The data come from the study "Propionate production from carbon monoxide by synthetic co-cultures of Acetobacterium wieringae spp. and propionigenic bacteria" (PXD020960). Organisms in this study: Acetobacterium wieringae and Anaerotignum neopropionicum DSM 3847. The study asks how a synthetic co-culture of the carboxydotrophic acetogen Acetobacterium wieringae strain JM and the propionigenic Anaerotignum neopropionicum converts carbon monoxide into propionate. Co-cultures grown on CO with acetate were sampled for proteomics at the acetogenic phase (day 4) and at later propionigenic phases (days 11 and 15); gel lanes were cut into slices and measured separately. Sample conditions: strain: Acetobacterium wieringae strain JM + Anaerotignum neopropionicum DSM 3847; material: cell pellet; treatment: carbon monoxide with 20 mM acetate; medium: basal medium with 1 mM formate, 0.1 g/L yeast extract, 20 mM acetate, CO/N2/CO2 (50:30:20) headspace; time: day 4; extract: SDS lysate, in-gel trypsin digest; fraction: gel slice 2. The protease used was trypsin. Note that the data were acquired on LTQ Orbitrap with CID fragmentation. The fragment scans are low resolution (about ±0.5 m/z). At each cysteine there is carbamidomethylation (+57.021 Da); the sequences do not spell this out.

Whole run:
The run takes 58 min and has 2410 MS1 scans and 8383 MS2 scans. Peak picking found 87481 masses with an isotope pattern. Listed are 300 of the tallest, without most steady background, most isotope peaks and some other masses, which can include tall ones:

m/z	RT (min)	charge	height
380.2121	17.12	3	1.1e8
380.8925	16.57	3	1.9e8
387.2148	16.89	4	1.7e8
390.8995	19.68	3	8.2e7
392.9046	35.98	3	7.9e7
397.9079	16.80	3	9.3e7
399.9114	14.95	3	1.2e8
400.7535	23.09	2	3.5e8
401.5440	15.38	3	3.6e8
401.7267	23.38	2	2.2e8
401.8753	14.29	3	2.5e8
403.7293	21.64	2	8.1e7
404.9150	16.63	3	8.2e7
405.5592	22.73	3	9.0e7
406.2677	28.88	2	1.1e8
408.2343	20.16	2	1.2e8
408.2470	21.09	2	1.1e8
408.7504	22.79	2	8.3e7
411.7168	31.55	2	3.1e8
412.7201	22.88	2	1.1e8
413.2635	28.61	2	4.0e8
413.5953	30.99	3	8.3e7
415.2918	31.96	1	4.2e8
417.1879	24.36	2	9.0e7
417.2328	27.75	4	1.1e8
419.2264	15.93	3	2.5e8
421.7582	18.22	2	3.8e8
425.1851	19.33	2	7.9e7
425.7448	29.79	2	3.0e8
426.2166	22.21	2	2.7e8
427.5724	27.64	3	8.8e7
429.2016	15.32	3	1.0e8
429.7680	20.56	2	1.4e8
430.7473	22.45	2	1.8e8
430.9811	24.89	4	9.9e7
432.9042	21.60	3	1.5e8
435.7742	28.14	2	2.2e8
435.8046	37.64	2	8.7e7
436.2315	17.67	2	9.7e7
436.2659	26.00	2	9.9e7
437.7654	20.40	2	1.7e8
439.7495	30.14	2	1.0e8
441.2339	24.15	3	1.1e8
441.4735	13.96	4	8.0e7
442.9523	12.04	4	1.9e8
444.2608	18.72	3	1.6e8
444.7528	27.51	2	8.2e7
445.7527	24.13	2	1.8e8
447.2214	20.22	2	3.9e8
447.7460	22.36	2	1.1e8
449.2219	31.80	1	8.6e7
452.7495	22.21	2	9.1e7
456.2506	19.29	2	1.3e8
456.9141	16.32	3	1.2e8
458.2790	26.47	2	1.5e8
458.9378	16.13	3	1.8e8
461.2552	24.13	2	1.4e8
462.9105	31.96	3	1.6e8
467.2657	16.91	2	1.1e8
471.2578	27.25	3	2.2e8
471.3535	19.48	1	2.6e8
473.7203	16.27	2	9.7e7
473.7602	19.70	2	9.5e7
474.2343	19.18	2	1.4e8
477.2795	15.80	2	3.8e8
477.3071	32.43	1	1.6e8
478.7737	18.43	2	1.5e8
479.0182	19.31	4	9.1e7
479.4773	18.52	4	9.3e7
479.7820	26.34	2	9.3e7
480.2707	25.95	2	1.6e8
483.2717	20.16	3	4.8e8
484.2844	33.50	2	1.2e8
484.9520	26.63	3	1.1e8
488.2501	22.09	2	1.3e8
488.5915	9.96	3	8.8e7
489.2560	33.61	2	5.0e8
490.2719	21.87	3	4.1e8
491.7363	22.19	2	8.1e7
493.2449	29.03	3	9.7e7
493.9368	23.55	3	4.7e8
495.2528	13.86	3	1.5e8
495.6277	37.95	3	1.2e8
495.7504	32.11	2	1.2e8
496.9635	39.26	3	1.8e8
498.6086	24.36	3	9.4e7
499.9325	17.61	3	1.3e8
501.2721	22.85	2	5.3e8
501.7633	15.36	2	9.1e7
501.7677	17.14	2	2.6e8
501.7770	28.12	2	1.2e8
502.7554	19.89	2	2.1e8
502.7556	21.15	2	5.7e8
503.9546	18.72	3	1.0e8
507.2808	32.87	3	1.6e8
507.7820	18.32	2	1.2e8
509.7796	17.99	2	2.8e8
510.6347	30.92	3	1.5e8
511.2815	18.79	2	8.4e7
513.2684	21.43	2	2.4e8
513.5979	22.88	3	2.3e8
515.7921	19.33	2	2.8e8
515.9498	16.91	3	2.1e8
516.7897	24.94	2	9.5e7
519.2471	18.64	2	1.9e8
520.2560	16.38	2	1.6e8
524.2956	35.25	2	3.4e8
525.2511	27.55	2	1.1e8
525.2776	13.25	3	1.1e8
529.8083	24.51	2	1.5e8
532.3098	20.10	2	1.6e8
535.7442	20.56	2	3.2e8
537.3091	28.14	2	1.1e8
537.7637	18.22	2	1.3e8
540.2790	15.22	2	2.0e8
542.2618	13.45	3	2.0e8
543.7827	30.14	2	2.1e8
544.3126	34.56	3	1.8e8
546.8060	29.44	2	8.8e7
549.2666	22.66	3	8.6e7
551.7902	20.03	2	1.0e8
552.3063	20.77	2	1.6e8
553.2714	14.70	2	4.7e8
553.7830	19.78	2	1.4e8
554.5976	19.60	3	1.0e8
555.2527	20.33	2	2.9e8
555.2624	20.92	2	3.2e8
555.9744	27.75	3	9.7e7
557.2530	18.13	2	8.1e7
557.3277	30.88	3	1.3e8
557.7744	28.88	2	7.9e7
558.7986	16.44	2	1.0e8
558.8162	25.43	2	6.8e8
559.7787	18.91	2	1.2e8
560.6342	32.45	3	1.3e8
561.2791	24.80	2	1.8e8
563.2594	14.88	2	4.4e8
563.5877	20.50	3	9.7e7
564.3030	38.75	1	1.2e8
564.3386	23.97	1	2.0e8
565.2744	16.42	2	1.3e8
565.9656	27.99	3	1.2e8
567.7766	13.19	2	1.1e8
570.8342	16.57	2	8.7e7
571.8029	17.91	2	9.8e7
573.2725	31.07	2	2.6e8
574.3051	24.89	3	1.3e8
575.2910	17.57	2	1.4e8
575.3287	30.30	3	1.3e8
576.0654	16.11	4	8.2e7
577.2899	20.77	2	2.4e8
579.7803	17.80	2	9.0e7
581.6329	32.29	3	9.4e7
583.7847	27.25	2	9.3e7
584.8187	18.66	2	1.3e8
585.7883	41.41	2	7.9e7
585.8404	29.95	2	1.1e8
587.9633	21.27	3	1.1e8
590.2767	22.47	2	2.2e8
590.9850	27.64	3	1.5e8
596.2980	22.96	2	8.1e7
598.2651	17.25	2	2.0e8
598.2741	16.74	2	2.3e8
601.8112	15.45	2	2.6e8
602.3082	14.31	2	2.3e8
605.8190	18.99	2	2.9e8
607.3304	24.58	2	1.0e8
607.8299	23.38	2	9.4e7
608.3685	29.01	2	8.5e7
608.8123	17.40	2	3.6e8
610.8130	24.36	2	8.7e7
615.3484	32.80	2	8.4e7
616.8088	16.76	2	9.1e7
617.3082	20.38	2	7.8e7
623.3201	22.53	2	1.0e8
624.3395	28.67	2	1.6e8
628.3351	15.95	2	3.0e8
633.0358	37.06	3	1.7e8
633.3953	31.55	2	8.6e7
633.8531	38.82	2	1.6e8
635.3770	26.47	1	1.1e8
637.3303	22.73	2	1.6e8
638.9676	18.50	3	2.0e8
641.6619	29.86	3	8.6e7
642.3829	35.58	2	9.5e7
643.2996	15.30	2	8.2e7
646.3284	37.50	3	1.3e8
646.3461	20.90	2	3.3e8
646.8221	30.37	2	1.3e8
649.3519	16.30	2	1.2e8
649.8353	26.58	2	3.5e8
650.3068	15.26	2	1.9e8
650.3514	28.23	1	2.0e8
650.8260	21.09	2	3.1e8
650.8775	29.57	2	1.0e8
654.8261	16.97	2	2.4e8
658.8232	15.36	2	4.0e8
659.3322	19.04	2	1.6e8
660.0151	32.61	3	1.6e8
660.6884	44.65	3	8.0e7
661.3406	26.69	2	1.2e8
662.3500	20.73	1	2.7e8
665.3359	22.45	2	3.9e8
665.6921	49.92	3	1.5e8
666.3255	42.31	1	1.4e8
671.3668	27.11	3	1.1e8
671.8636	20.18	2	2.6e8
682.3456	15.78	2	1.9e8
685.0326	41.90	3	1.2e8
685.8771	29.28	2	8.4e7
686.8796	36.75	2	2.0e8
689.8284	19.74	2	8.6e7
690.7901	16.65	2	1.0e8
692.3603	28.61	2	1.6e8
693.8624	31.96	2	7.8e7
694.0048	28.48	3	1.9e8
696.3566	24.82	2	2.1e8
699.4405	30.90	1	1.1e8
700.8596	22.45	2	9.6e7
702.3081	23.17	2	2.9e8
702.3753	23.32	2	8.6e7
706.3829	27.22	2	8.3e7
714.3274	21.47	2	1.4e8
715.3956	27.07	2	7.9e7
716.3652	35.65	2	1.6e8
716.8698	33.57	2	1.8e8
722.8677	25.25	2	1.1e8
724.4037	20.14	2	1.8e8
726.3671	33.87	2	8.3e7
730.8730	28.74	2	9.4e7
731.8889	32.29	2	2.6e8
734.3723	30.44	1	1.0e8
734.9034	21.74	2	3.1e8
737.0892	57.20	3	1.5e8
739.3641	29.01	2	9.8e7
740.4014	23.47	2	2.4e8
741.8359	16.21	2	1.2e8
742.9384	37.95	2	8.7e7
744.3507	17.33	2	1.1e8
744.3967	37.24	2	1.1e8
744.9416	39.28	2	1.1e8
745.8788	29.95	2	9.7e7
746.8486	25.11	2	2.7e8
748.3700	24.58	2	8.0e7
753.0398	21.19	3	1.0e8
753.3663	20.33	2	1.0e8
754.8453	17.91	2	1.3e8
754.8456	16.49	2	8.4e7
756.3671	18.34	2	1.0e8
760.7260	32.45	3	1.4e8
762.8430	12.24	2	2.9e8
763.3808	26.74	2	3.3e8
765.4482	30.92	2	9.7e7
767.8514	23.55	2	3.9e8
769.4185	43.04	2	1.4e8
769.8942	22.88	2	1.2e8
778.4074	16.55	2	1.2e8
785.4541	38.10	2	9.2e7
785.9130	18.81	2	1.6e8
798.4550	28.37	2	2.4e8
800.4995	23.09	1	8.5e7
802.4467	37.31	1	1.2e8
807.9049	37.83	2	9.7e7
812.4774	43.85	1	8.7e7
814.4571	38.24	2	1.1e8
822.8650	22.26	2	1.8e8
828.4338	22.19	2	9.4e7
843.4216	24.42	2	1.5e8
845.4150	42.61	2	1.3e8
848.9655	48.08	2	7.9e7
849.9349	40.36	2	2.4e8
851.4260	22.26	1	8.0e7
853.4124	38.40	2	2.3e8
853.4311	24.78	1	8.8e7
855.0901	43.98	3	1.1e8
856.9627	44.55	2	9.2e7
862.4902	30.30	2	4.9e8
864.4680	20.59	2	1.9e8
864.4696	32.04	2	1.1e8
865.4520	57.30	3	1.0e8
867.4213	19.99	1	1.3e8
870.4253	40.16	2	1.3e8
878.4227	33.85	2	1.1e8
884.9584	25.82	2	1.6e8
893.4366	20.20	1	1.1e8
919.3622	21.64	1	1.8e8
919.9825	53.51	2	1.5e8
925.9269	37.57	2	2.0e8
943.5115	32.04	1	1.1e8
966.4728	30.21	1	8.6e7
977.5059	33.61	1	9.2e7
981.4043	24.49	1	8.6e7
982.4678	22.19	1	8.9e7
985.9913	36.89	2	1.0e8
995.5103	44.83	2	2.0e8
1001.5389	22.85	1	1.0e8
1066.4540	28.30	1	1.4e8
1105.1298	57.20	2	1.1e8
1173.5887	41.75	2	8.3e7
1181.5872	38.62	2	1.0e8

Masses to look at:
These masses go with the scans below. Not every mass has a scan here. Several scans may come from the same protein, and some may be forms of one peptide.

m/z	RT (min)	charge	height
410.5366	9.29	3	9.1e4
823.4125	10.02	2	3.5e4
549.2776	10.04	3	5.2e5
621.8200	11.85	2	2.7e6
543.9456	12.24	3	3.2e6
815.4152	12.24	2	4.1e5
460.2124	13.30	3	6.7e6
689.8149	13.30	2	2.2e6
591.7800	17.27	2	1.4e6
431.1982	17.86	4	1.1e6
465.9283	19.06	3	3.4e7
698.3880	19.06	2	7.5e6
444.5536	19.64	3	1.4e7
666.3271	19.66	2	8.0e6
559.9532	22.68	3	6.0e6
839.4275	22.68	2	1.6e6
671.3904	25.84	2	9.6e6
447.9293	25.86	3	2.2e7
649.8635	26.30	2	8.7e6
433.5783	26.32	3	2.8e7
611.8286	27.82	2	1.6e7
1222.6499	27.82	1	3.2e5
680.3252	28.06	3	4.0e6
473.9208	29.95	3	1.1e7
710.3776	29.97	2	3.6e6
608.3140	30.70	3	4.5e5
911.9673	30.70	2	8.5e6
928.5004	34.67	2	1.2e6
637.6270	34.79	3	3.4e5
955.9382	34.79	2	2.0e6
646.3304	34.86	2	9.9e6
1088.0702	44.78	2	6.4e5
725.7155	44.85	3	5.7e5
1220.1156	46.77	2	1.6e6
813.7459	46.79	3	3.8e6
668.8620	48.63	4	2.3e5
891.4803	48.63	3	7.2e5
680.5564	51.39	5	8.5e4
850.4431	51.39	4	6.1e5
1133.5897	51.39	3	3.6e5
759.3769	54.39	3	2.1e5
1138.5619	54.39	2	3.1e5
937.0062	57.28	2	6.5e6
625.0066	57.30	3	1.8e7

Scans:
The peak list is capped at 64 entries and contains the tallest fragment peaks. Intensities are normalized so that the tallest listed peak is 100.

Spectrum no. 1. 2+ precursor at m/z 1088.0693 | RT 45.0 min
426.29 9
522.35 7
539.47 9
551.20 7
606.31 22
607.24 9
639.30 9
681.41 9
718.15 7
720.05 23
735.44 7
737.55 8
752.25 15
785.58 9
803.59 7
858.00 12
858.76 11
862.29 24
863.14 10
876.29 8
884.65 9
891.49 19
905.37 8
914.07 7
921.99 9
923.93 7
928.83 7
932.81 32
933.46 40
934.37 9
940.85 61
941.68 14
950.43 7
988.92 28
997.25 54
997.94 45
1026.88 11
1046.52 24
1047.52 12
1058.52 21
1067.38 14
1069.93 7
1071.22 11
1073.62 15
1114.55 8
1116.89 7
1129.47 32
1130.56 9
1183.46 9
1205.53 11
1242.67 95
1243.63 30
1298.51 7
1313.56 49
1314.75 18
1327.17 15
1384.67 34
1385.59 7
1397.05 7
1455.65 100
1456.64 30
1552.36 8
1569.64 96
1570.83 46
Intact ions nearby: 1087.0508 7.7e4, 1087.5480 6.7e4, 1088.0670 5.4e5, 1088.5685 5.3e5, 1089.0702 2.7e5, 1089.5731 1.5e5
Assignments: 606.31 y5, 862.29 y8, 933.46 y9, 1046.52 y10, 426.29 b4, 1058.52 b10, 1129.47 b11, 1242.67 b12, 1313.56 b13, 1384.67 b14, 1455.65 b15, 1569.64 b16, 785.58 b16^2, 891.49 b18^2, 940.85 b19^2, 607.24 y5 iso1, 863.14 y8 iso1, 934.37 y9 iso1, 1047.52 y10 iso1, 1130.56 b11 iso1, 1243.63 b12 iso1, 1314.75 b13 iso1, 1385.59 b14 iso1, 1456.64 b15 iso1, 1570.83 b16 iso1
Candidate peptides:
1) KSPLVAFDAEAIAAANPDVIY (confidence 99%)
Source protein: ABC transporter substrate-binding protein (FXB42_10660, A0A5D0WLT4)

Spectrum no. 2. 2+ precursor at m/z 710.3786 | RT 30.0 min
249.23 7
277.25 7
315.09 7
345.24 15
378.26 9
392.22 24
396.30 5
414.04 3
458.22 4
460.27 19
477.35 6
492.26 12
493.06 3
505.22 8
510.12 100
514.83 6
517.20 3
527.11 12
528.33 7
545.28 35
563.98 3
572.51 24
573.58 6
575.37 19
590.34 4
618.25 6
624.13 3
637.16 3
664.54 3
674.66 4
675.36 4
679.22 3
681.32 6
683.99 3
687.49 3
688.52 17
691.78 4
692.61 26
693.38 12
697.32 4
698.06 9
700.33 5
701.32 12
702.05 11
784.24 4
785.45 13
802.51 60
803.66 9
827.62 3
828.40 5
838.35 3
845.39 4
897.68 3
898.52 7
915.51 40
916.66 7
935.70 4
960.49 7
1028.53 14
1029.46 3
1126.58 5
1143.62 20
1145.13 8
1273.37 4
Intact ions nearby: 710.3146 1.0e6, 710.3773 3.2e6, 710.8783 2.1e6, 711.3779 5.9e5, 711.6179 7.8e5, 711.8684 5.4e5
Assignments: 460.27 y4, 575.37 y5, 688.52 y6, 802.51 y7, 915.51 y8, 458.22 y8^2, 1028.53 y9, 514.83 y9^2, 1143.62 y10, 572.51 y10^2, 277.25 b2, 392.22 b3, 505.22 b4, 618.25 b5, 845.39 b7, 960.49 b8, 785.45 y7-17, 898.52 y8-17, 1126.58 y10-17, 828.40 b7-17, 249.23 a2, 477.35 a4, 590.34 a5, 701.32 prec-18^2, 803.66 y7 iso1, 916.66 y8 iso1, 1029.46 y9 iso1
Candidate peptides:
1) FEDLLNLDNAKK (confidence 99%)
Source protein: Adenylosuccinate synthetase (purA, A0A5D0WUW0)

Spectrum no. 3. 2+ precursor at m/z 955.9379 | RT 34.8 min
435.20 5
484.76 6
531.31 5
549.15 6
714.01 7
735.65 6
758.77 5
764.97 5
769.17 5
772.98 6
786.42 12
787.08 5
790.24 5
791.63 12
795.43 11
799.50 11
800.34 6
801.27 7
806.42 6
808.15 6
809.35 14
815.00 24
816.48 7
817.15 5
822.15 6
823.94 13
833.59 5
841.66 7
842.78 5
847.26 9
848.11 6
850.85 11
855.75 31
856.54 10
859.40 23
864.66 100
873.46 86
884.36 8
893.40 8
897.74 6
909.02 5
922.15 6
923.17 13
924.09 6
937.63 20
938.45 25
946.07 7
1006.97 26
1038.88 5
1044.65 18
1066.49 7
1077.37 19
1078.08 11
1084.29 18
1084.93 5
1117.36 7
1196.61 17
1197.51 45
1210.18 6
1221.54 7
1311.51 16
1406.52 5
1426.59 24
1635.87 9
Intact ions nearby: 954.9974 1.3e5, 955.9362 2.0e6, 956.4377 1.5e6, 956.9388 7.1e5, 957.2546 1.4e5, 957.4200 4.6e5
Assignments: 1221.54 y11, 1406.52 y13, 1635.87 y16, 884.36 b9, 1084.29 b11, 1197.51 b12, 1311.51 b13, 1426.59 b14, 795.43 b15^2, 823.94 b16^2, 1066.49 b11-18, 809.35 y7-18 or y16-18^2, 873.46 b17^2 or y17-18^2
Candidate peptides:
1) FQGGDNAGHTVINDYGVF (confidence 99%)
Source protein: Adenylosuccinate synthetase (purA, A0A5D0WUW0)

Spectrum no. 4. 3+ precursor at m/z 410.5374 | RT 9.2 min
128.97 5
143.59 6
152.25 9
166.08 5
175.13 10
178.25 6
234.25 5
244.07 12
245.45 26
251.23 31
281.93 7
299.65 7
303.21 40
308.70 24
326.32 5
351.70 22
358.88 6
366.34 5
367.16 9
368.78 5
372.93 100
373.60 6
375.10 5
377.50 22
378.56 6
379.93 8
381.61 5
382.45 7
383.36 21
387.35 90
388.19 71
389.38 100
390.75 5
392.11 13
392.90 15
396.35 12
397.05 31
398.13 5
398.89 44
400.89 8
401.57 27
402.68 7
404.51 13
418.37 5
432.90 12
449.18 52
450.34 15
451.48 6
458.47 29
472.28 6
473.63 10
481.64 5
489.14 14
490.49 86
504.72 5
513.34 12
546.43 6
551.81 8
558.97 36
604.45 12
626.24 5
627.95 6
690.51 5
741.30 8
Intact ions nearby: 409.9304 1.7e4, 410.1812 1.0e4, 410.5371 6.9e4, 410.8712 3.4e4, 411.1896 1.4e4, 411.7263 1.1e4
Assignments: 175.13 y1, 303.21 y2, 152.25 y2^2, 418.37 y3, 489.14 y4, 245.45 y4^2, 604.45 y5, 432.90 y7^2, 490.49 y8^2, 558.97 y9^2, 372.93 y9^3, 251.23 b2, 366.34 b3, 513.34 b4, 626.24 b5, 741.30 b6, 472.28 y4-17, 404.51 prec-18^3
Candidate peptides:
1) LHDM(+15.99)IDADKR (confidence 99%)
Source protein: Adenylosuccinate synthetase (purA, A0A5D0WUW0)

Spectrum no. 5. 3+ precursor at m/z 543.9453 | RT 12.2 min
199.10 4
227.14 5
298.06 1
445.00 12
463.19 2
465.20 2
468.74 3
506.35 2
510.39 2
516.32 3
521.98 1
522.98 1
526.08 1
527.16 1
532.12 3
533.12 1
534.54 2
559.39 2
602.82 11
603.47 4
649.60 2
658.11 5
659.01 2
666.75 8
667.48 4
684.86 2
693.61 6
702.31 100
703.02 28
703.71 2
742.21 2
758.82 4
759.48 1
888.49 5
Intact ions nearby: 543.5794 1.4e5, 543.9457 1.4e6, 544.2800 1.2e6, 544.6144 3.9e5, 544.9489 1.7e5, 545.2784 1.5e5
Assignments: 534.54 y4, 888.49 y8, 559.39 y10^2, 602.82 y11^2, 666.75 y12^2, 702.31 y13^2, 468.74 y13^3, 758.82 y14^2, 227.14 b2, 516.32 y4-18, 199.10 a2, 445.00 y8^2 or y12^3
Candidate peptides:
1) LIAQSNDPEAGKQMK (confidence 99%)
Source protein: ABC transporter substrate-binding protein (FXB42_10660, A0A5D0WLT4)

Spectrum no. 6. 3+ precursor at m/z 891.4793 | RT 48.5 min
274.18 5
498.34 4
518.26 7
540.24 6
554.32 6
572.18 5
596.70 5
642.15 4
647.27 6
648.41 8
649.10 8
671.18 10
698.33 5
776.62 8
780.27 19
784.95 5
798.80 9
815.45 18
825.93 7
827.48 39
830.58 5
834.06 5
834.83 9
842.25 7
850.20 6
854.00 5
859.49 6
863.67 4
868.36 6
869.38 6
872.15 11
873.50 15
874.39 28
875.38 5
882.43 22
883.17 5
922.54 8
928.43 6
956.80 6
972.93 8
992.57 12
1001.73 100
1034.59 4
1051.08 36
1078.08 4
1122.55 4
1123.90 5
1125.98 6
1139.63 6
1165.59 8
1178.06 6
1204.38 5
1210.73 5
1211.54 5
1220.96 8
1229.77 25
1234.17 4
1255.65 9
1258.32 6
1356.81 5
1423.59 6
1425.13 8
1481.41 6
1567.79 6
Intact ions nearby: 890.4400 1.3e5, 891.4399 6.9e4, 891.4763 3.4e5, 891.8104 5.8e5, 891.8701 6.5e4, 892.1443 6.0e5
Assignments: 649.10 y12^2, 780.27 y14^2, 815.45 y15^2, 872.15 y16^2, 922.54 y17^2, 1001.73 y19^2, 1051.08 y20^2, 1229.77 y23^2, 572.18 b5, 671.18 b6, 1122.55 y10-18, 992.57 y19-18^2, 554.32 b5-18, 834.83 b17-18^2
Candidate peptides:
1) TIEDLVGTTIAYVGVGPNREDLAIR (confidence 90%)
Source protein: Adenylosuccinate synthetase (purA, A0A5D0WUW0)

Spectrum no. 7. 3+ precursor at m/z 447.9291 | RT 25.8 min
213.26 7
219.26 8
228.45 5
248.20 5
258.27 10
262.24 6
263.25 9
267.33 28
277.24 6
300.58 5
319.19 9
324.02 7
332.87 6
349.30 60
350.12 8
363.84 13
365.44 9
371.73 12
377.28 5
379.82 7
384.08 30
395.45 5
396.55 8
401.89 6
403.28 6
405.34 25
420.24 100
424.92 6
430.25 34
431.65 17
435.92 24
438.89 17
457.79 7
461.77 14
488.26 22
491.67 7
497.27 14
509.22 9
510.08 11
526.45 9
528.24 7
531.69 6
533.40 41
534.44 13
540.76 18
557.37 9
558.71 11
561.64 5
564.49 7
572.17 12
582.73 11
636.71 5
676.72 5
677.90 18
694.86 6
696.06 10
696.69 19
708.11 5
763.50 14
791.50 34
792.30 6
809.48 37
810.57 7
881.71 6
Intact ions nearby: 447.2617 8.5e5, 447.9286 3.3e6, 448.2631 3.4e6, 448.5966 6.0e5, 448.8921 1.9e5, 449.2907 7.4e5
Assignments: 262.24 y2, 349.30 y3, 420.24 y4, 533.40 y5, 267.33 y5^2, 324.02 y6^2, 809.48 b7, 461.77 b8^2, 497.27 b9^2, 403.28 y4-17, 405.34 b7^2 or y11^3, 350.12 y3 iso1, 534.44 y5 iso1, 810.57 b7 iso1
Candidate peptides:
1) ELKPDLIIASSR (confidence 99%)
Source protein: ABC transporter substrate-binding protein (FXB42_10660, A0A5D0WLT4)

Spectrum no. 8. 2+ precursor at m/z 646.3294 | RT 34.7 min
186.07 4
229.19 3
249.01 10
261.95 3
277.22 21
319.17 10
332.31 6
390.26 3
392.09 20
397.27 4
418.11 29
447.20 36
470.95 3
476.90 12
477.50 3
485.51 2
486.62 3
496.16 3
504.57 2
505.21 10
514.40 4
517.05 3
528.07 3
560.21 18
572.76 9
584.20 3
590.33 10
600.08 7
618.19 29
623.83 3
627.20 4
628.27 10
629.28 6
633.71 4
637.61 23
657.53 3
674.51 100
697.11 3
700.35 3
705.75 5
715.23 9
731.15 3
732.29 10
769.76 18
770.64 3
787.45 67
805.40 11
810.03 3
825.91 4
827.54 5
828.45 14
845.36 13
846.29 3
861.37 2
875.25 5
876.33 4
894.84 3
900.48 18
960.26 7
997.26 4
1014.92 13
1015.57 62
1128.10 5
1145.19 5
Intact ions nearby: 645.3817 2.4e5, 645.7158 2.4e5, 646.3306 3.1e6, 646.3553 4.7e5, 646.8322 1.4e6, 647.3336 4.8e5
Compared with scan 2, this peptide measures about 128.10 Da lighter. Recurring here: that scan's b2, b3, b4, b5, b7 and b8. Moved by the same mass: that scan's y4 to 332.31 (y3 here), y5 to 447.20 (y4 here), y6 to 560.21 (y5 here), y7 to 674.51 (y6 here), y8 to 787.45 (y7 here).
Assignments: 332.31 y3, 447.20 y4, 560.21 y5, 674.51 y6, 787.45 y7, 900.48 y8, 1015.57 y9, 572.76 y10^2, 277.22 b2, 392.09 b3, 505.21 b4, 618.19 b5, 732.29 b6, 845.36 b7, 960.26 b8, 715.23 b6-17, 827.54 b7-18, 828.45 b7-17, 249.01 a2, 590.33 a5, 637.61 prec-18^2, 846.29 b7 iso1
Candidate peptides:
1) FEDLLNLDNAK (confidence 99%)
Source protein: Adenylosuccinate synthetase (purA, A0A5D0WUW0)

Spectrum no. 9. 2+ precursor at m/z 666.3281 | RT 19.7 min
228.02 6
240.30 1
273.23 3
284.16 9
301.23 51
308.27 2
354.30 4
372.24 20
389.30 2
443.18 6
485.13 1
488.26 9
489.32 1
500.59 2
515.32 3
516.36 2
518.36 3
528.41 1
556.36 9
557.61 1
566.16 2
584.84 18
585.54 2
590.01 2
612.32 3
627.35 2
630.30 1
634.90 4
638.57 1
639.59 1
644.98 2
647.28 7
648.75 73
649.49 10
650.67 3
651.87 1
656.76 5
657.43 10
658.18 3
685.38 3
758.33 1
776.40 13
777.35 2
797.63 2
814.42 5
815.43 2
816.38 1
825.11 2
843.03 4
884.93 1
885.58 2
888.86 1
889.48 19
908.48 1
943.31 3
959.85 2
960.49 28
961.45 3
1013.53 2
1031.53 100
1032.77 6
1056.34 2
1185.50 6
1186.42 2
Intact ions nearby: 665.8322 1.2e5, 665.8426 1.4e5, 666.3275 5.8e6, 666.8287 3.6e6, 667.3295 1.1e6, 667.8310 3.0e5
Assignments: 389.30 y3, 518.36 y4, 647.28 y5, 776.40 y6, 889.48 y7, 960.49 y8, 1031.53 y9, 584.84 y10^2, 301.23 b2, 372.24 b3, 443.18 b4, 556.36 b5, 685.38 b6, 814.42 b7, 943.31 b8, 1185.50 b10, 284.16 b2-17, 354.30 b3-18, 273.23 a2, 657.43 prec-18^2, 777.35 y6 iso1, 815.43 b7 iso1, 961.45 y8 iso1, 1186.42 b10 iso1
Candidate peptides:
1) YHAALEEELEK (confidence 99%)
Source protein: ABC transporter substrate-binding protein (FXB42_10660, A0A5D0WLT4)

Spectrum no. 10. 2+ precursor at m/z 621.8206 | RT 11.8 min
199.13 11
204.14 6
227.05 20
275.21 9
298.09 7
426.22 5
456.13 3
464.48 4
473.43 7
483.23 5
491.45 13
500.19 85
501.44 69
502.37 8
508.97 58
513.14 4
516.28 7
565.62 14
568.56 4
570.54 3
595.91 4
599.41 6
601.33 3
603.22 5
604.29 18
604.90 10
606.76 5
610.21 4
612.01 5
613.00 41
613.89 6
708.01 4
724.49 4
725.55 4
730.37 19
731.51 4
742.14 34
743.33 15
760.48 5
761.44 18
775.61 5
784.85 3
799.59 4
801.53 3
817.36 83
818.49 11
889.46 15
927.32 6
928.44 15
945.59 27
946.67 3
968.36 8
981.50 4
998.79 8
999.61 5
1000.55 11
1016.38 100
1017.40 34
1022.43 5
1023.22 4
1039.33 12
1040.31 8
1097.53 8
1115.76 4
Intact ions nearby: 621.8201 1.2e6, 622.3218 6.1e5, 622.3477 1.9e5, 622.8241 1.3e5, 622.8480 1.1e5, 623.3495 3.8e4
Relative to scan 5, the neutral mass is about 387.19 Da lighter. Recurring here: that scan's b2. Shifted by that mass, divided by the ion's charge: that scan's y8 to 501.44 (y5 here), y12^2 to 473.43 (y9^2 here), y13^2 to 508.97 (y10^2 here), y14^2 to 565.62 (y11^2 here).
Assignments: 204.14 y2, 275.21 y3, 501.44 y5, 730.37 y7, 817.36 y8, 945.59 y9, 473.43 y9^2, 1016.38 y10, 508.97 y10^2, 565.62 y11^2, 227.05 b2, 298.09 b3, 426.22 b4, 513.14 b5, 742.14 b7, 968.36 b9, 1039.33 b10, 483.23 y5-18, 927.32 y9-18, 928.44 y9-17, 610.21 b6-17, 724.49 b7-18, 1022.43 b10-17, 199.13 a2, 613.00 prec-18^2, 502.37 y5 iso1, 731.51 y7 iso1, 743.33 b7 iso1, 818.49 y8 iso1, 946.67 y9 iso1, 1017.40 y10 iso1, 1040.31 b10 iso1
Candidate peptides:
1) LIAQSNDPEAGK (confidence 99%)
Source protein: ABC transporter substrate-binding protein (FXB42_10660, A0A5D0WLT4)

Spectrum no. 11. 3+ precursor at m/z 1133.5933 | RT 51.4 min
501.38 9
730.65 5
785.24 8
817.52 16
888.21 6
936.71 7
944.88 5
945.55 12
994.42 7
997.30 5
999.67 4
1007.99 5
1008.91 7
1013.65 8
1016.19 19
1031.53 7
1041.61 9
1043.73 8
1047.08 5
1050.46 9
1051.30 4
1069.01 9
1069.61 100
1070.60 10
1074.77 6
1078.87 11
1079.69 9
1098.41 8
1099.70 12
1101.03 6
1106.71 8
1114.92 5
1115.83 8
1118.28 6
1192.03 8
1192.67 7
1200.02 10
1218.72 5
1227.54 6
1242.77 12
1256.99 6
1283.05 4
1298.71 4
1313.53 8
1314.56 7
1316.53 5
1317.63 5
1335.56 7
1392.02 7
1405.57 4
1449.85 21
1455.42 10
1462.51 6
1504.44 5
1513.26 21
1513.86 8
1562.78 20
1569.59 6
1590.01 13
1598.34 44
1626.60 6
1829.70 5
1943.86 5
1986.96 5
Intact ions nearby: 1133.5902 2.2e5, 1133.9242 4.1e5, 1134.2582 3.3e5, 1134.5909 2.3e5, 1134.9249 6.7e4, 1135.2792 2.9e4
Relative to scan 10, this peptide measures about 2156.13 Da heavier. Recurring here: that scan's y5, y8 and y9.
Assignments: 501.38 y5, 817.52 y8, 945.55 y9, 1007.99 y19^2, 1043.73 y20^2, 1192.03 b23^2, 1335.56 b26^2, 1449.85 b28^2, 1562.78 b30^2, 1598.34 b31^2, 1041.61 b10-17, 1218.72 b24-18^2, 1078.87 y21^2 or b21^2, 1242.77 y12 or b12
Candidate peptides:
1) KSPLVAFDAEAIAAANPDVIYLIAQSNDPEAGK (confidence 99%)
Source protein: ABC transporter substrate-binding protein (FXB42_10660, A0A5D0WLT4)

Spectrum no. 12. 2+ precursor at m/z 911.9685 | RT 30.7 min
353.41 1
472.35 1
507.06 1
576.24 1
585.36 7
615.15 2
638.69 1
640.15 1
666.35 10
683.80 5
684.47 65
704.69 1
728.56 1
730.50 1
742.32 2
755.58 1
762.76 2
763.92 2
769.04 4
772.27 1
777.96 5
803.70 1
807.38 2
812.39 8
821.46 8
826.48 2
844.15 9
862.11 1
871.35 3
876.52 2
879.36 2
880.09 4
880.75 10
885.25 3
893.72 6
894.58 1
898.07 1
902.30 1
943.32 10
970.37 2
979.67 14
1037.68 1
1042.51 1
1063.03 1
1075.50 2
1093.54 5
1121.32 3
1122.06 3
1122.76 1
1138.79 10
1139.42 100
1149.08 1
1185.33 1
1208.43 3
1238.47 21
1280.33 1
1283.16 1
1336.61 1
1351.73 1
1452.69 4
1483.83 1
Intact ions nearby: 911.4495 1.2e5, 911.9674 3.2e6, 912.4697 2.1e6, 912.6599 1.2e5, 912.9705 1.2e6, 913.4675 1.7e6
Assignments: 844.15 y7, 943.32 y8, 1139.42 y10, 1238.47 y11, 1452.69 y13, 585.36 b5, 684.47 b6, 880.75 b8, 979.67 b9, 1093.54 b10, 1208.43 b11, 777.96 b14^2, 821.46 b15^2, 1121.32 y10-18, 666.35 b6-18
Candidate peptides:
1) KLETIVPVVNDQM(+15.99)ASY (confidence 99%)
Source protein: Adenylosuccinate synthetase (purA, A0A5D0WUW0)

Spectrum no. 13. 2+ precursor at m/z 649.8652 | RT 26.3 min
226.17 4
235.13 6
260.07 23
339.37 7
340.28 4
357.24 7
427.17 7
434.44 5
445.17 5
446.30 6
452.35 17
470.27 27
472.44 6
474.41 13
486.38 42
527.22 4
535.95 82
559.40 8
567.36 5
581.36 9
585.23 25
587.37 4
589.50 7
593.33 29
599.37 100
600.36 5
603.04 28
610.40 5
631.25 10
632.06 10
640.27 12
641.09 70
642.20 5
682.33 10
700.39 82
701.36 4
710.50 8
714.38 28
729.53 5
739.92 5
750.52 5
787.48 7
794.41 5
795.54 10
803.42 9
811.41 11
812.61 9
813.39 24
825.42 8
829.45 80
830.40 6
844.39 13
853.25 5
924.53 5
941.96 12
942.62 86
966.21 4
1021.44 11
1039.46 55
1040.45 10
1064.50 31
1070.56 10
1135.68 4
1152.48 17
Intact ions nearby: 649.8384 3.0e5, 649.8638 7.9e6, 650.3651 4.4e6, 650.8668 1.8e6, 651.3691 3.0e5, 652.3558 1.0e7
Assignments: 260.07 y2, 486.38 y4, 599.37 y5, 714.38 y6, 829.45 y7, 942.62 y8, 1070.56 y9, 535.95 y9^2, 593.33 y10^2, 357.24 b3, 470.27 b4, 585.23 b5, 700.39 b6, 813.39 b7, 1039.46 b9, 1152.48 b10, 581.36 y5-18, 811.41 y7-18, 924.53 y8-18, 452.35 b4-18, 567.36 b5-18, 682.33 b6-18, 1021.44 b9-18, 1135.68 b10-17, 641.09 prec-18^2, 600.36 y5 iso1, 701.36 b6 iso1, 830.40 y7 iso1, 1040.45 b9 iso1
Candidate peptides:
1) IDKLDDLPEIK (confidence 99%)
Source protein: Adenylosuccinate synthetase (purA, A0A5D0WUW0)

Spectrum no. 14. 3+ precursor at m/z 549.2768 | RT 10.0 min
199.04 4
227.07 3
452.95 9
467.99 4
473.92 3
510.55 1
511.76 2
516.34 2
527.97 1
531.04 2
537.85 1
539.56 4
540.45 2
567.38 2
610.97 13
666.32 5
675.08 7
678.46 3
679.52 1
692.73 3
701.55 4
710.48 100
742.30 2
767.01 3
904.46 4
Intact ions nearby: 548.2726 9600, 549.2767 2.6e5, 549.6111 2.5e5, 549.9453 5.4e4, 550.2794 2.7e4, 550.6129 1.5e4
Compared with scan 5, this peptide measures about 15.99 Da heavier. Shared peaks include scan 5's b2. Moved by the same mass, divided by the ion's charge: scan 5's y8 to 904.46, y10^2 to 567.38, y11^2 to 610.97, y12^2 to 675.08, y13^2 to 710.48.
Assignments: 678.46 y6, 904.46 y8, 452.95 y8^2, 567.38 y10^2, 610.97 y11^2, 675.08 y12^2, 710.48 y13^2, 473.92 y13^3, 767.01 y14^2, 227.07 b2, 742.30 b7, 199.04 a2, 679.52 y6 iso1
Candidate peptides:
1) LIAQSNDPEAGKQM(+15.99)K (confidence 99%)
Source protein: ABC transporter substrate-binding protein (FXB42_10660, A0A5D0WLT4)

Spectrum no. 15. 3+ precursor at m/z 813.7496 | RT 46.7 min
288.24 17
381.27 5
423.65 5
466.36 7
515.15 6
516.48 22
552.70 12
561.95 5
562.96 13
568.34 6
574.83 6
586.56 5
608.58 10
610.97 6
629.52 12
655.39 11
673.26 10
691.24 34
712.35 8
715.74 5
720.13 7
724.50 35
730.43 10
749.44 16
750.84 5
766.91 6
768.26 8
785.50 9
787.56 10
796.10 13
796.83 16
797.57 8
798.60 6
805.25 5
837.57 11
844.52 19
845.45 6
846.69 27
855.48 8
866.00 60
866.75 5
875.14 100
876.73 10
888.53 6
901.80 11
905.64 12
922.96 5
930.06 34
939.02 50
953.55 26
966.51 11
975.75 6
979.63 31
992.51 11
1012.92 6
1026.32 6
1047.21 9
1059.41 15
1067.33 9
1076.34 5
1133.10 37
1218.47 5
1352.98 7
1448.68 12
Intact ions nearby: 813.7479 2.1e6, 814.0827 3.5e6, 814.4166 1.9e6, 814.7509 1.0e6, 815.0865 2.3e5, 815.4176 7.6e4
Assignments: 288.24 y2, 516.48 y4, 629.52 y5, 730.43 y6, 787.56 y7, 844.52 y8, 724.50 y13^2, 875.14 y16^2, 939.02 y18^2, 691.24 b8, 992.51 b11, 1448.68 b15, 855.48 b18^2, 1133.10 b23^2, 837.57 y15-18^2, 866.00 y16-18^2, 930.06 y18-18^2, 979.63 y19-18^2, 673.26 b8-18, 953.55 b20-18^2, 846.69 y15^2 or b18-18^2
Candidate peptides:
1) AFSSAVGAGPFPTEEFGGTIDILR (confidence 99%)
Source protein: Adenylosuccinate synthetase (purA, A0A5D0WUW0)

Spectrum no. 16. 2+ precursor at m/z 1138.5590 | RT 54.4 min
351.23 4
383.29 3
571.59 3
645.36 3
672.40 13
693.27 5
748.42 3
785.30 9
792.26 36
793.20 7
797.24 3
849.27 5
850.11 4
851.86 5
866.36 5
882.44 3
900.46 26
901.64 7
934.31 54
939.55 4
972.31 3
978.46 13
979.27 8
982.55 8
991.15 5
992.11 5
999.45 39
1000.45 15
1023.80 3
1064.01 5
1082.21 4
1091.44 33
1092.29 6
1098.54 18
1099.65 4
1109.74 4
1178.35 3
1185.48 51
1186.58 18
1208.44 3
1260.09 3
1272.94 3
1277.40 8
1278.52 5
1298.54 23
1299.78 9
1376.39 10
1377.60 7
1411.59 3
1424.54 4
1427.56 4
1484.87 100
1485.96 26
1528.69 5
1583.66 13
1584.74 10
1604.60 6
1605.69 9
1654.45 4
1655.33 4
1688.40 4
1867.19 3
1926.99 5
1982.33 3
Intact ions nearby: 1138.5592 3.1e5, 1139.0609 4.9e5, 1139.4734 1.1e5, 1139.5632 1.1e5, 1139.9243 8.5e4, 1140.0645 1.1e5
Assignments: 351.23 y3, 672.40 y6, 785.30 y7, 900.46 y8, 999.45 y9, 1098.54 y10, 1185.48 y11, 1298.54 y12, 1427.56 y13, 1484.87 y14, 1583.66 y15, 934.31 y18^2, 693.27 b6, 792.26 b7, 849.27 b8, 978.46 b9, 1091.44 b10, 1178.35 b11, 1277.40 b12, 1376.39 b13, 1604.60 b15, 882.44 y8-18, 982.55 y19-18^2 or y9-17, 793.20 b7 iso1, 901.64 y8 iso1, 979.27 b9 iso1, 1000.45 y9 iso1, 1092.29 b10 iso1, 1099.65 y10 iso1, 1186.58 y11 iso1, 1278.52 b12 iso1, 1485.96 y14 iso1, 1584.74 y15 iso1
Candidate peptides:
1) FFDPDAVGEISVVDITGYFGK (confidence 99%)
Source protein: ABC transporter substrate-binding protein (FXB42_10660, A0A5D0WLT4)

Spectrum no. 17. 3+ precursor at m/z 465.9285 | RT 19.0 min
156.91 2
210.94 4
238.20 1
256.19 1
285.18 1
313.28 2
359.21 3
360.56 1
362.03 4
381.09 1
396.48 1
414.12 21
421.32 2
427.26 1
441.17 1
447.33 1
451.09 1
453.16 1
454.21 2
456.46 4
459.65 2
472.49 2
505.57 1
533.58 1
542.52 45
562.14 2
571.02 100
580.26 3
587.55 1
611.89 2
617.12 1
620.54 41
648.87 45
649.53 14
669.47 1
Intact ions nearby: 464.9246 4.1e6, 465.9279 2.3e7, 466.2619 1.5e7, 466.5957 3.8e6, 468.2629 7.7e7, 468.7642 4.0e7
Assignments: 359.21 y3, 542.52 y9^2, 362.03 y9^3, 571.02 y10^2, 620.54 y11^2, 414.12 y11^3, 648.87 y12^2
Candidate peptides:
1) VGVGPNREDLAIR (confidence 99%)
Source protein: Adenylosuccinate synthetase (purA, A0A5D0WUW0)

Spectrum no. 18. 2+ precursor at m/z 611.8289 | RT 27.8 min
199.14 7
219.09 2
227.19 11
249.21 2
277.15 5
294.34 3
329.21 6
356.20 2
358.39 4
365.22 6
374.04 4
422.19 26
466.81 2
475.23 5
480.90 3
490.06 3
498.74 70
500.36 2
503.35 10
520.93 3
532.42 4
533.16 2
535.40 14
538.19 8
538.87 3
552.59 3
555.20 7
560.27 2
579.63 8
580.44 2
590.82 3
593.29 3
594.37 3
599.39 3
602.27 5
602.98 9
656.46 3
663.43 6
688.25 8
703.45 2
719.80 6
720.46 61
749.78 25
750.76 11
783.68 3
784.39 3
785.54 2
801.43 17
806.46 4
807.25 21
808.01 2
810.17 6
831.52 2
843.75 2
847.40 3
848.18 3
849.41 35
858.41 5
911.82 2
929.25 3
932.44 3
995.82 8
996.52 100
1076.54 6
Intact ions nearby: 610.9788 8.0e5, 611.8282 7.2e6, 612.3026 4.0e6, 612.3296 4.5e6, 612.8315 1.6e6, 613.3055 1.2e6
Assignments: 365.22 y3, 422.19 y4, 535.40 y5, 663.43 y6, 720.46 y7, 849.41 y8, 996.52 y9, 498.74 y9^2, 227.19 b2, 503.35 b4, 560.27 b5, 688.25 b6, 801.43 b7, 858.41 b8, 1076.54 b10, 277.15 y2-17, 703.45 y7-17, 831.52 y8-18, 356.20 b3-18, 784.39 b7-17, 199.14 a2, 475.23 a4, 602.98 prec-18^2
Candidate peptides:
1) ILFEGQLGAM(+15.99)K (confidence 99%)
Source protein: Adenylosuccinate synthetase (purA, A0A5D0WUW0)

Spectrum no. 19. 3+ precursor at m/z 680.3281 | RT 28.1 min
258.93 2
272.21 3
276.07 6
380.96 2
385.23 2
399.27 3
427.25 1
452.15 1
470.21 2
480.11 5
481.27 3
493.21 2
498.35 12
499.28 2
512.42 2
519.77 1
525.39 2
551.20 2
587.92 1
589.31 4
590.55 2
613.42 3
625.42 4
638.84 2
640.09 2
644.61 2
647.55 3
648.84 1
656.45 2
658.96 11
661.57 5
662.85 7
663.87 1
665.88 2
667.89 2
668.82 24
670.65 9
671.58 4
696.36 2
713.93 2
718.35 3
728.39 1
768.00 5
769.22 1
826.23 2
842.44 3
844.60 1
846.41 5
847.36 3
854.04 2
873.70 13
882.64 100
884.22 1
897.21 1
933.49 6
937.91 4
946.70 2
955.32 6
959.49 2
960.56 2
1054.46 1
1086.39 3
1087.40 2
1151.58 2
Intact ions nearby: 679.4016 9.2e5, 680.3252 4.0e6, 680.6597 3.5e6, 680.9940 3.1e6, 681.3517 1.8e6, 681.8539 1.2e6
Assignments: 613.42 y5, 842.44 y7, 768.00 y14^2, 854.04 y16^2, 882.64 y17^2, 873.70 b17^2 or y17-18^2
Candidate peptides:
1) FQGGDNAGHTVINDYGVFK (confidence 99%)
Source protein: Adenylosuccinate synthetase (purA, A0A5D0WUW0)

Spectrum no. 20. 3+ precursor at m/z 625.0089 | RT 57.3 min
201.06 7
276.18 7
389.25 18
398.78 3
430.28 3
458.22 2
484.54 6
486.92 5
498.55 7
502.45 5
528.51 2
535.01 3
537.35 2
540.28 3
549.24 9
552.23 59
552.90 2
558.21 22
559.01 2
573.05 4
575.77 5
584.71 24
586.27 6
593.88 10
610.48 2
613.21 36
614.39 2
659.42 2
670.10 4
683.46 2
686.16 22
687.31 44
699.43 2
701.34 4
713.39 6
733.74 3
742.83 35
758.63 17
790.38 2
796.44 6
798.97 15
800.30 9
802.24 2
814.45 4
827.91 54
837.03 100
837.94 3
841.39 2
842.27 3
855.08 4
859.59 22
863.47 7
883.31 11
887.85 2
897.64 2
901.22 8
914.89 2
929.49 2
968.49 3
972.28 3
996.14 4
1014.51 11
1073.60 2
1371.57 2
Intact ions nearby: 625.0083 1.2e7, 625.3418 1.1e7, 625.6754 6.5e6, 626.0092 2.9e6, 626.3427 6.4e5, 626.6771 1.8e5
Assignments: 276.18 y2, 389.25 y3, 502.45 y4, 758.63 y7, 859.59 y8, 430.28 y8^2, 486.92 y9^2, 1073.60 y10, 537.35 y10^2, 837.03 y15^2, 201.06 b2, 800.30 b7, 901.22 b8, 1014.51 b9, 558.21 b10^2, 1371.57 b13, 686.16 b13^2, 742.83 b14^2, 827.91 y15-18^2, 883.31 b8-18, 549.24 b10-18^2, 790.38 b15-18^2, 855.08 b16-18^2, 584.71 b11-18^2 or y11-18^2, 593.88 y11^2 or b11^2, 687.31 y6 or b6
Candidate peptides:
1) VTPEEMLTLTANALLEK (confidence 99%)
Source protein: ABC transporter substrate-binding protein (FXB42_10660, A0A5D0WLT4)

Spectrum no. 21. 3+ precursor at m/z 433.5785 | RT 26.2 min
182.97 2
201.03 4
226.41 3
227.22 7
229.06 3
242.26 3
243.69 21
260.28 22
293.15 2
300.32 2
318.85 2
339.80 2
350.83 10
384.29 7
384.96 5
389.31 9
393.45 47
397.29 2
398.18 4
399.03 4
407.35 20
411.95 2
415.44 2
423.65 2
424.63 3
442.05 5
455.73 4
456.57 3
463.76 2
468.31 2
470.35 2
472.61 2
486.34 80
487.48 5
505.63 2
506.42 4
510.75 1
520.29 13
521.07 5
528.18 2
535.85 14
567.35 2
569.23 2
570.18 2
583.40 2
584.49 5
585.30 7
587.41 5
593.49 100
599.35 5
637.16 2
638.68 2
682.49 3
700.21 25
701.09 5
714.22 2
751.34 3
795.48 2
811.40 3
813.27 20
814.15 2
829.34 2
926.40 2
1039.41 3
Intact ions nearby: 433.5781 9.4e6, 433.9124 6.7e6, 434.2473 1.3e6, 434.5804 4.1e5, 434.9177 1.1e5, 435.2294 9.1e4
Same neutral mass as scan 13, at another charge and at about the same time. The peaks in common include that scan's b7, b9, y2, y4, y5, y7, y9^2 and y10^2.
Assignments: 260.28 y2, 389.31 y3, 486.34 y4, 243.69 y4^2, 599.35 y5, 829.34 y7, 535.85 y9^2, 593.49 y10^2, 229.06 b2, 470.35 b4, 585.30 b5, 700.21 b6, 350.83 b6^2, 813.27 b7, 407.35 b7^2, 455.73 b8^2, 1039.41 b9, 520.29 b9^2, 811.40 y7-18, 201.03 a2, 487.48 y4 iso1, 701.09 b6 iso1, 814.15 b7 iso1
Candidate peptides:
1) IDKLDDLPEIK (confidence 99%)
Source protein: Adenylosuccinate synthetase (purA, A0A5D0WUW0)

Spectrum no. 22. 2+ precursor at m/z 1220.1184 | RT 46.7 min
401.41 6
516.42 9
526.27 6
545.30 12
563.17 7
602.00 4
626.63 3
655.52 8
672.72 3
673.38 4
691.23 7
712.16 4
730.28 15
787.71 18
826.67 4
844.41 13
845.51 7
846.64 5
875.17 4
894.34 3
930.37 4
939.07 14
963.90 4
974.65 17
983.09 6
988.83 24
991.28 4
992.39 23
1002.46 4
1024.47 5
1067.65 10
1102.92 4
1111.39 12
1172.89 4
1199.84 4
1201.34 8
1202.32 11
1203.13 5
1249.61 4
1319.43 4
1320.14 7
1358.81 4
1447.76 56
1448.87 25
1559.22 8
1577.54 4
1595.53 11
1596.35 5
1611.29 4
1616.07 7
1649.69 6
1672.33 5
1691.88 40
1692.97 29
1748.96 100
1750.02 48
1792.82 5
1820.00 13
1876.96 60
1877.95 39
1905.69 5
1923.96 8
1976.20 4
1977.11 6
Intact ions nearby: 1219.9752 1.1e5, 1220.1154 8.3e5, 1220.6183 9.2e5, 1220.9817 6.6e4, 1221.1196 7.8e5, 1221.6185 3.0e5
The same neutral mass as scan 15, in a different charge state and at about the same time. The peaks in common include that scan's b8, b11, y4, y7, y8, y16^2 and y18^2.
Assignments: 401.41 y3, 516.42 y4, 787.71 y7, 844.41 y8, 1249.61 y11, 1447.76 y13, 1691.88 y15, 1748.96 y16, 875.17 y16^2, 1820.00 y17, 1876.96 y18, 939.07 y18^2, 1976.20 y19, 988.83 y19^2, 1067.65 y21^2, 1111.39 y22^2, 563.17 b6, 691.23 b8, 992.39 b11, 1595.53 b16, 1923.96 b20, 545.30 b6-18, 673.38 b8-18, 1792.82 b19-18, 730.28 b9-18 or y6, 974.65 b11-18 or y9-17, 1448.87 y13 iso1, 1596.35 b16 iso1, 1692.97 y15 iso1, 1750.02 y16 iso1, 1877.95 y18 iso1
Candidate peptides:
1) AFSSAVGAGPFPTEEFGGTIDILR (confidence 99%)
Source protein: Adenylosuccinate synthetase (purA, A0A5D0WUW0)

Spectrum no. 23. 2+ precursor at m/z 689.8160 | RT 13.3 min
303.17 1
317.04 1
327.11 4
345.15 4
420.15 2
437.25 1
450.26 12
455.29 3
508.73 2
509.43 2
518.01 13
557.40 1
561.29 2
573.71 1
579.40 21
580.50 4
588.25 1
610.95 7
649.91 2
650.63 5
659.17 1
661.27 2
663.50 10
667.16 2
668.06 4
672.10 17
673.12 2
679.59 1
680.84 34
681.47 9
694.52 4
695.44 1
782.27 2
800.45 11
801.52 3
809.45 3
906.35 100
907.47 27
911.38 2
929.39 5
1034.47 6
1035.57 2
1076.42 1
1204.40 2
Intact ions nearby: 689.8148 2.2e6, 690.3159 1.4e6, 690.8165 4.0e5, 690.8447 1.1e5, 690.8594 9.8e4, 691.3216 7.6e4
Assignments: 450.26 y4, 579.40 y5, 694.52 y6, 809.45 y7, 906.35 y8, 1034.47 y9, 518.01 y9^2, 610.95 y11^2, 345.15 b4, 800.45 b8, 929.39 b9, 327.11 b4-18, 455.29 b5-18, 680.84 prec-18^2, 580.50 y5 iso1, 695.44 y6 iso1, 801.52 b8 iso1, 907.47 y8 iso1, 1035.57 y9 iso1
Candidate peptides:
1) GTGEKPDDEFGAR (confidence 99%)
Source protein: Adenylosuccinate synthetase (purA, A0A5D0WUW0)

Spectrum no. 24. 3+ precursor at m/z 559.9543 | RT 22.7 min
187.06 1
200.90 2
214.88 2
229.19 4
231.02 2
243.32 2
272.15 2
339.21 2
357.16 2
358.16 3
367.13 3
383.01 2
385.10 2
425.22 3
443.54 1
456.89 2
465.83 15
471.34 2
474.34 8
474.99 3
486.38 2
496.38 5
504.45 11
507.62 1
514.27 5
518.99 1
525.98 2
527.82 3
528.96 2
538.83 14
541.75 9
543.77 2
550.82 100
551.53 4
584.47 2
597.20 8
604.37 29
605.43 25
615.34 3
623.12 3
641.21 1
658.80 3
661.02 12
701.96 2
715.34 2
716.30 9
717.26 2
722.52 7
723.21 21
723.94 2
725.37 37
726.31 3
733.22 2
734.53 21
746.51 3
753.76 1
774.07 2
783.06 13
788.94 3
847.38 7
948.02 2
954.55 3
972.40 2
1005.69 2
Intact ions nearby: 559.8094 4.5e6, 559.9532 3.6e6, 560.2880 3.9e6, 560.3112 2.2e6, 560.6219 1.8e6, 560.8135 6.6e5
Assignments: 474.34 y10^2, 538.83 y11^2, 604.37 y12^2, 661.02 y13^2, 725.37 y14^2, 783.06 y15^2, 229.19 b2, 358.16 b3, 715.34 y7-17, 716.30 y14-18^2
Candidate peptides:
1) LDELMEASGGIGTTKR (confidence 90%)
Source protein: Adenylosuccinate synthetase (purA, A0A5D0WUW0)

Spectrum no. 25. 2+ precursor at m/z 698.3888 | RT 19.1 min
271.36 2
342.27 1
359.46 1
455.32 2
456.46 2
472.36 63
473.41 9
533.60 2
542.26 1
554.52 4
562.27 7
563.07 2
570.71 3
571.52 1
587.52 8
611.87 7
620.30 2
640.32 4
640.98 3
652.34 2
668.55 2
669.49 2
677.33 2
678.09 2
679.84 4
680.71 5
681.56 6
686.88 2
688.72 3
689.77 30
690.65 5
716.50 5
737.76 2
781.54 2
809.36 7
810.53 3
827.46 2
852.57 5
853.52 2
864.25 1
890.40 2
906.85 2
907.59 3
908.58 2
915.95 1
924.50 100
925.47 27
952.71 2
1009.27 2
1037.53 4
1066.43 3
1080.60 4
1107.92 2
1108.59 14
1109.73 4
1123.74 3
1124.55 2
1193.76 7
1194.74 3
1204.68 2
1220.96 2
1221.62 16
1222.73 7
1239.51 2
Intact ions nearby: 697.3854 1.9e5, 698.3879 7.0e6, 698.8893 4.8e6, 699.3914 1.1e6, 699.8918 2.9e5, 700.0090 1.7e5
Assignments: 472.36 y4, 587.52 y5, 716.50 y6, 809.36 b8, 924.50 b9, 1037.53 b10, 1108.59 b11, 1221.62 b12, 455.32 y4-17, 1123.74 y10-17, 907.59 b9-17, 781.54 a8, 1080.60 a11, 1193.76 a12, 689.77 prec-18^2, 473.41 y4 iso1, 810.53 b8 iso1, 908.58 b9-17 iso1, 925.47 b9 iso1, 1109.73 b11 iso1, 1124.55 y10-17 iso1
Candidate peptides:
1) VGVGPNREDLAIR (confidence 99%)
Source protein: Adenylosuccinate synthetase (purA, A0A5D0WUW0)

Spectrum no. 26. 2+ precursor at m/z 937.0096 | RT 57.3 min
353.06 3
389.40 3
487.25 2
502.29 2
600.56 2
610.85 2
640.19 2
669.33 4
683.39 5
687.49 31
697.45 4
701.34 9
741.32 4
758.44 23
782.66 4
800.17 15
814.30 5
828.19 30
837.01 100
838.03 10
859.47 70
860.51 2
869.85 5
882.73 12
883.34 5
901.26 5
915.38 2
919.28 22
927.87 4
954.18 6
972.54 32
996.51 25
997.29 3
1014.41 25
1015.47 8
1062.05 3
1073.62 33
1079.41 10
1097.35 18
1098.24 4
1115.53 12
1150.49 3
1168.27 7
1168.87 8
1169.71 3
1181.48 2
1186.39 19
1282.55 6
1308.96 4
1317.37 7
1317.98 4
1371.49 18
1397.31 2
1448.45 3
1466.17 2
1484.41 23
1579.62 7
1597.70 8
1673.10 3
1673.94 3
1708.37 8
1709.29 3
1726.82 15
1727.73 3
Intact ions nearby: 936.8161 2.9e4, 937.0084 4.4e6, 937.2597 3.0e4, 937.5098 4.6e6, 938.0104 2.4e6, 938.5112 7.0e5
The same neutral mass as scan 20, at another charge and at about the same time. Shared peaks include scan 20's b9, b13, y3, y4, y7, y8, y10 and y15^2.
Assignments: 389.40 y3, 502.29 y4, 687.49 y6, 758.44 y7, 859.47 y8, 972.54 y9, 1073.62 y10, 837.01 y15^2, 800.17 b7, 901.26 b8, 1014.41 b9, 1115.53 b10, 1371.49 b13, 1484.41 b14, 1597.70 b15, 1726.82 b16, 741.32 y7-17, 828.19 y15-18^2, 883.34 b8-18, 996.51 b9-18, 1097.35 b10-18, 1282.55 b12-18, 1186.39 b11 or y11, 927.87 prec-18^2, 860.51 y8 iso1, 1015.47 b9 iso1, 1098.24 b10-18 iso1, 1727.73 b16 iso1
Candidate peptides:
1) VTPEEMLTLTANALLEK (confidence 99%)
Source protein: ABC transporter substrate-binding protein (FXB42_10660, A0A5D0WLT4)

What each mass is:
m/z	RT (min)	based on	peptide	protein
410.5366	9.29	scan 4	LHDM(+15.99)IDADKR	purA
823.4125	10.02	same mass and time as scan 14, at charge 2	LIAQSNDPEAGKQM(+15.99)K	ABC transporter substrate-binding protein (A0A5D0WLT4)
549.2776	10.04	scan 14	LIAQSNDPEAGKQM(+15.99)K	ABC transporter substrate-binding protein (A0A5D0WLT4)
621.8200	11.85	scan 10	LIAQSNDPEAGK	ABC transporter substrate-binding protein (A0A5D0WLT4)
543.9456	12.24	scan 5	LIAQSNDPEAGKQMK	ABC transporter substrate-binding protein (A0A5D0WLT4)
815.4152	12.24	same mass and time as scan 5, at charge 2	LIAQSNDPEAGKQMK	ABC transporter substrate-binding protein (A0A5D0WLT4)
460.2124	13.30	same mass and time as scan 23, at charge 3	GTGEKPDDEFGAR	purA
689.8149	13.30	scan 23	GTGEKPDDEFGAR	purA
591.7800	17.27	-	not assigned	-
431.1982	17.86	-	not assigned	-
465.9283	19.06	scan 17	VGVGPNREDLAIR	purA
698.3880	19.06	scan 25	VGVGPNREDLAIR	purA
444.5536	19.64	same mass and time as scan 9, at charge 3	YHAALEEELEK	ABC transporter substrate-binding protein (A0A5D0WLT4)
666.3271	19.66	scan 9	YHAALEEELEK	ABC transporter substrate-binding protein (A0A5D0WLT4)
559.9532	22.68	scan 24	LDELMEASGGIGTTKR	purA
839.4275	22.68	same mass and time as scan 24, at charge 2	LDELMEASGGIGTTKR	purA
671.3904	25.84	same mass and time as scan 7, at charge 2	ELKPDLIIASSR	ABC transporter substrate-binding protein (A0A5D0WLT4)
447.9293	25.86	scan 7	ELKPDLIIASSR	ABC transporter substrate-binding protein (A0A5D0WLT4)
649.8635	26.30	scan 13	IDKLDDLPEIK	purA
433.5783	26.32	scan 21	IDKLDDLPEIK	purA
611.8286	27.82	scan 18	ILFEGQLGAM(+15.99)K	purA
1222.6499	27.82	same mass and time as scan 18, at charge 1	ILFEGQLGAM(+15.99)K	purA
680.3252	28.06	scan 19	FQGGDNAGHTVINDYGVFK	purA
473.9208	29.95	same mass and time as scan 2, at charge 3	FEDLLNLDNAKK	purA
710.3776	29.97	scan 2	FEDLLNLDNAKK	purA
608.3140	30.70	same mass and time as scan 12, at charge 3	KLETIVPVVNDQM(+15.99)ASY	purA
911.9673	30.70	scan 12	KLETIVPVVNDQM(+15.99)ASY	purA
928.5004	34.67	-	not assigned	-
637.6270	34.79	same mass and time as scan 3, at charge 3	FQGGDNAGHTVINDYGVF	purA
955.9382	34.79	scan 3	FQGGDNAGHTVINDYGVF	purA
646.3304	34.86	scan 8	FEDLLNLDNAK	purA
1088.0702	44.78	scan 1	KSPLVAFDAEAIAAANPDVIY	ABC transporter substrate-binding protein (A0A5D0WLT4)
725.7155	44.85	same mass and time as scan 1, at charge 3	KSPLVAFDAEAIAAANPDVIY	ABC transporter substrate-binding protein (A0A5D0WLT4)
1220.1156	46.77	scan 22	AFSSAVGAGPFPTEEFGGTIDILR	purA
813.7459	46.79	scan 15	AFSSAVGAGPFPTEEFGGTIDILR	purA
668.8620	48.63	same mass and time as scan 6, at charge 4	TIEDLVGTTIAYVGVGPNREDLAIR	purA
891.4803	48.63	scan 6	TIEDLVGTTIAYVGVGPNREDLAIR	purA
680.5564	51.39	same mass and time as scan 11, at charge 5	KSPLVAFDAEAIAAANPDVIYLIAQSNDPEAGK	ABC transporter substrate-binding protein (A0A5D0WLT4)
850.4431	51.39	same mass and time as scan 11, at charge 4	KSPLVAFDAEAIAAANPDVIYLIAQSNDPEAGK	ABC transporter substrate-binding protein (A0A5D0WLT4)
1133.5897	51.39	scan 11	KSPLVAFDAEAIAAANPDVIYLIAQSNDPEAGK	ABC transporter substrate-binding protein (A0A5D0WLT4)
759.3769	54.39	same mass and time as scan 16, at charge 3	FFDPDAVGEISVVDITGYFGK	ABC transporter substrate-binding protein (A0A5D0WLT4)
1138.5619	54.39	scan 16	FFDPDAVGEISVVDITGYFGK	ABC transporter substrate-binding protein (A0A5D0WLT4)
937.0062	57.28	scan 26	VTPEEMLTLTANALLEK	ABC transporter substrate-binding protein (A0A5D0WLT4)
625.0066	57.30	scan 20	VTPEEMLTLTANALLEK	ABC transporter substrate-binding protein (A0A5D0WLT4)

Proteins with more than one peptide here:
- Scans 1, 5, 7, 9, 10, 11, 14, 16, 20 and 26: 8 peptides of ABC transporter substrate-binding protein (FXB42_10660, A0A5D0WLT4). These scans cover residues 148-170, 177-197, 271-306 and 338-354 of its 356 residues.
- Scans 2, 3, 4, 6, 8, 12, 13, 15, 17, 18, 19, 21, 22, 23, 24 and 25: 13 peptides of Adenylosuccinate synthetase (purA, A0A5D0WUW0). These scans cover residues 33-51, 112-127, 144-171, 203-223, 263-299, 331-341 and 398-422 of its 422 residues.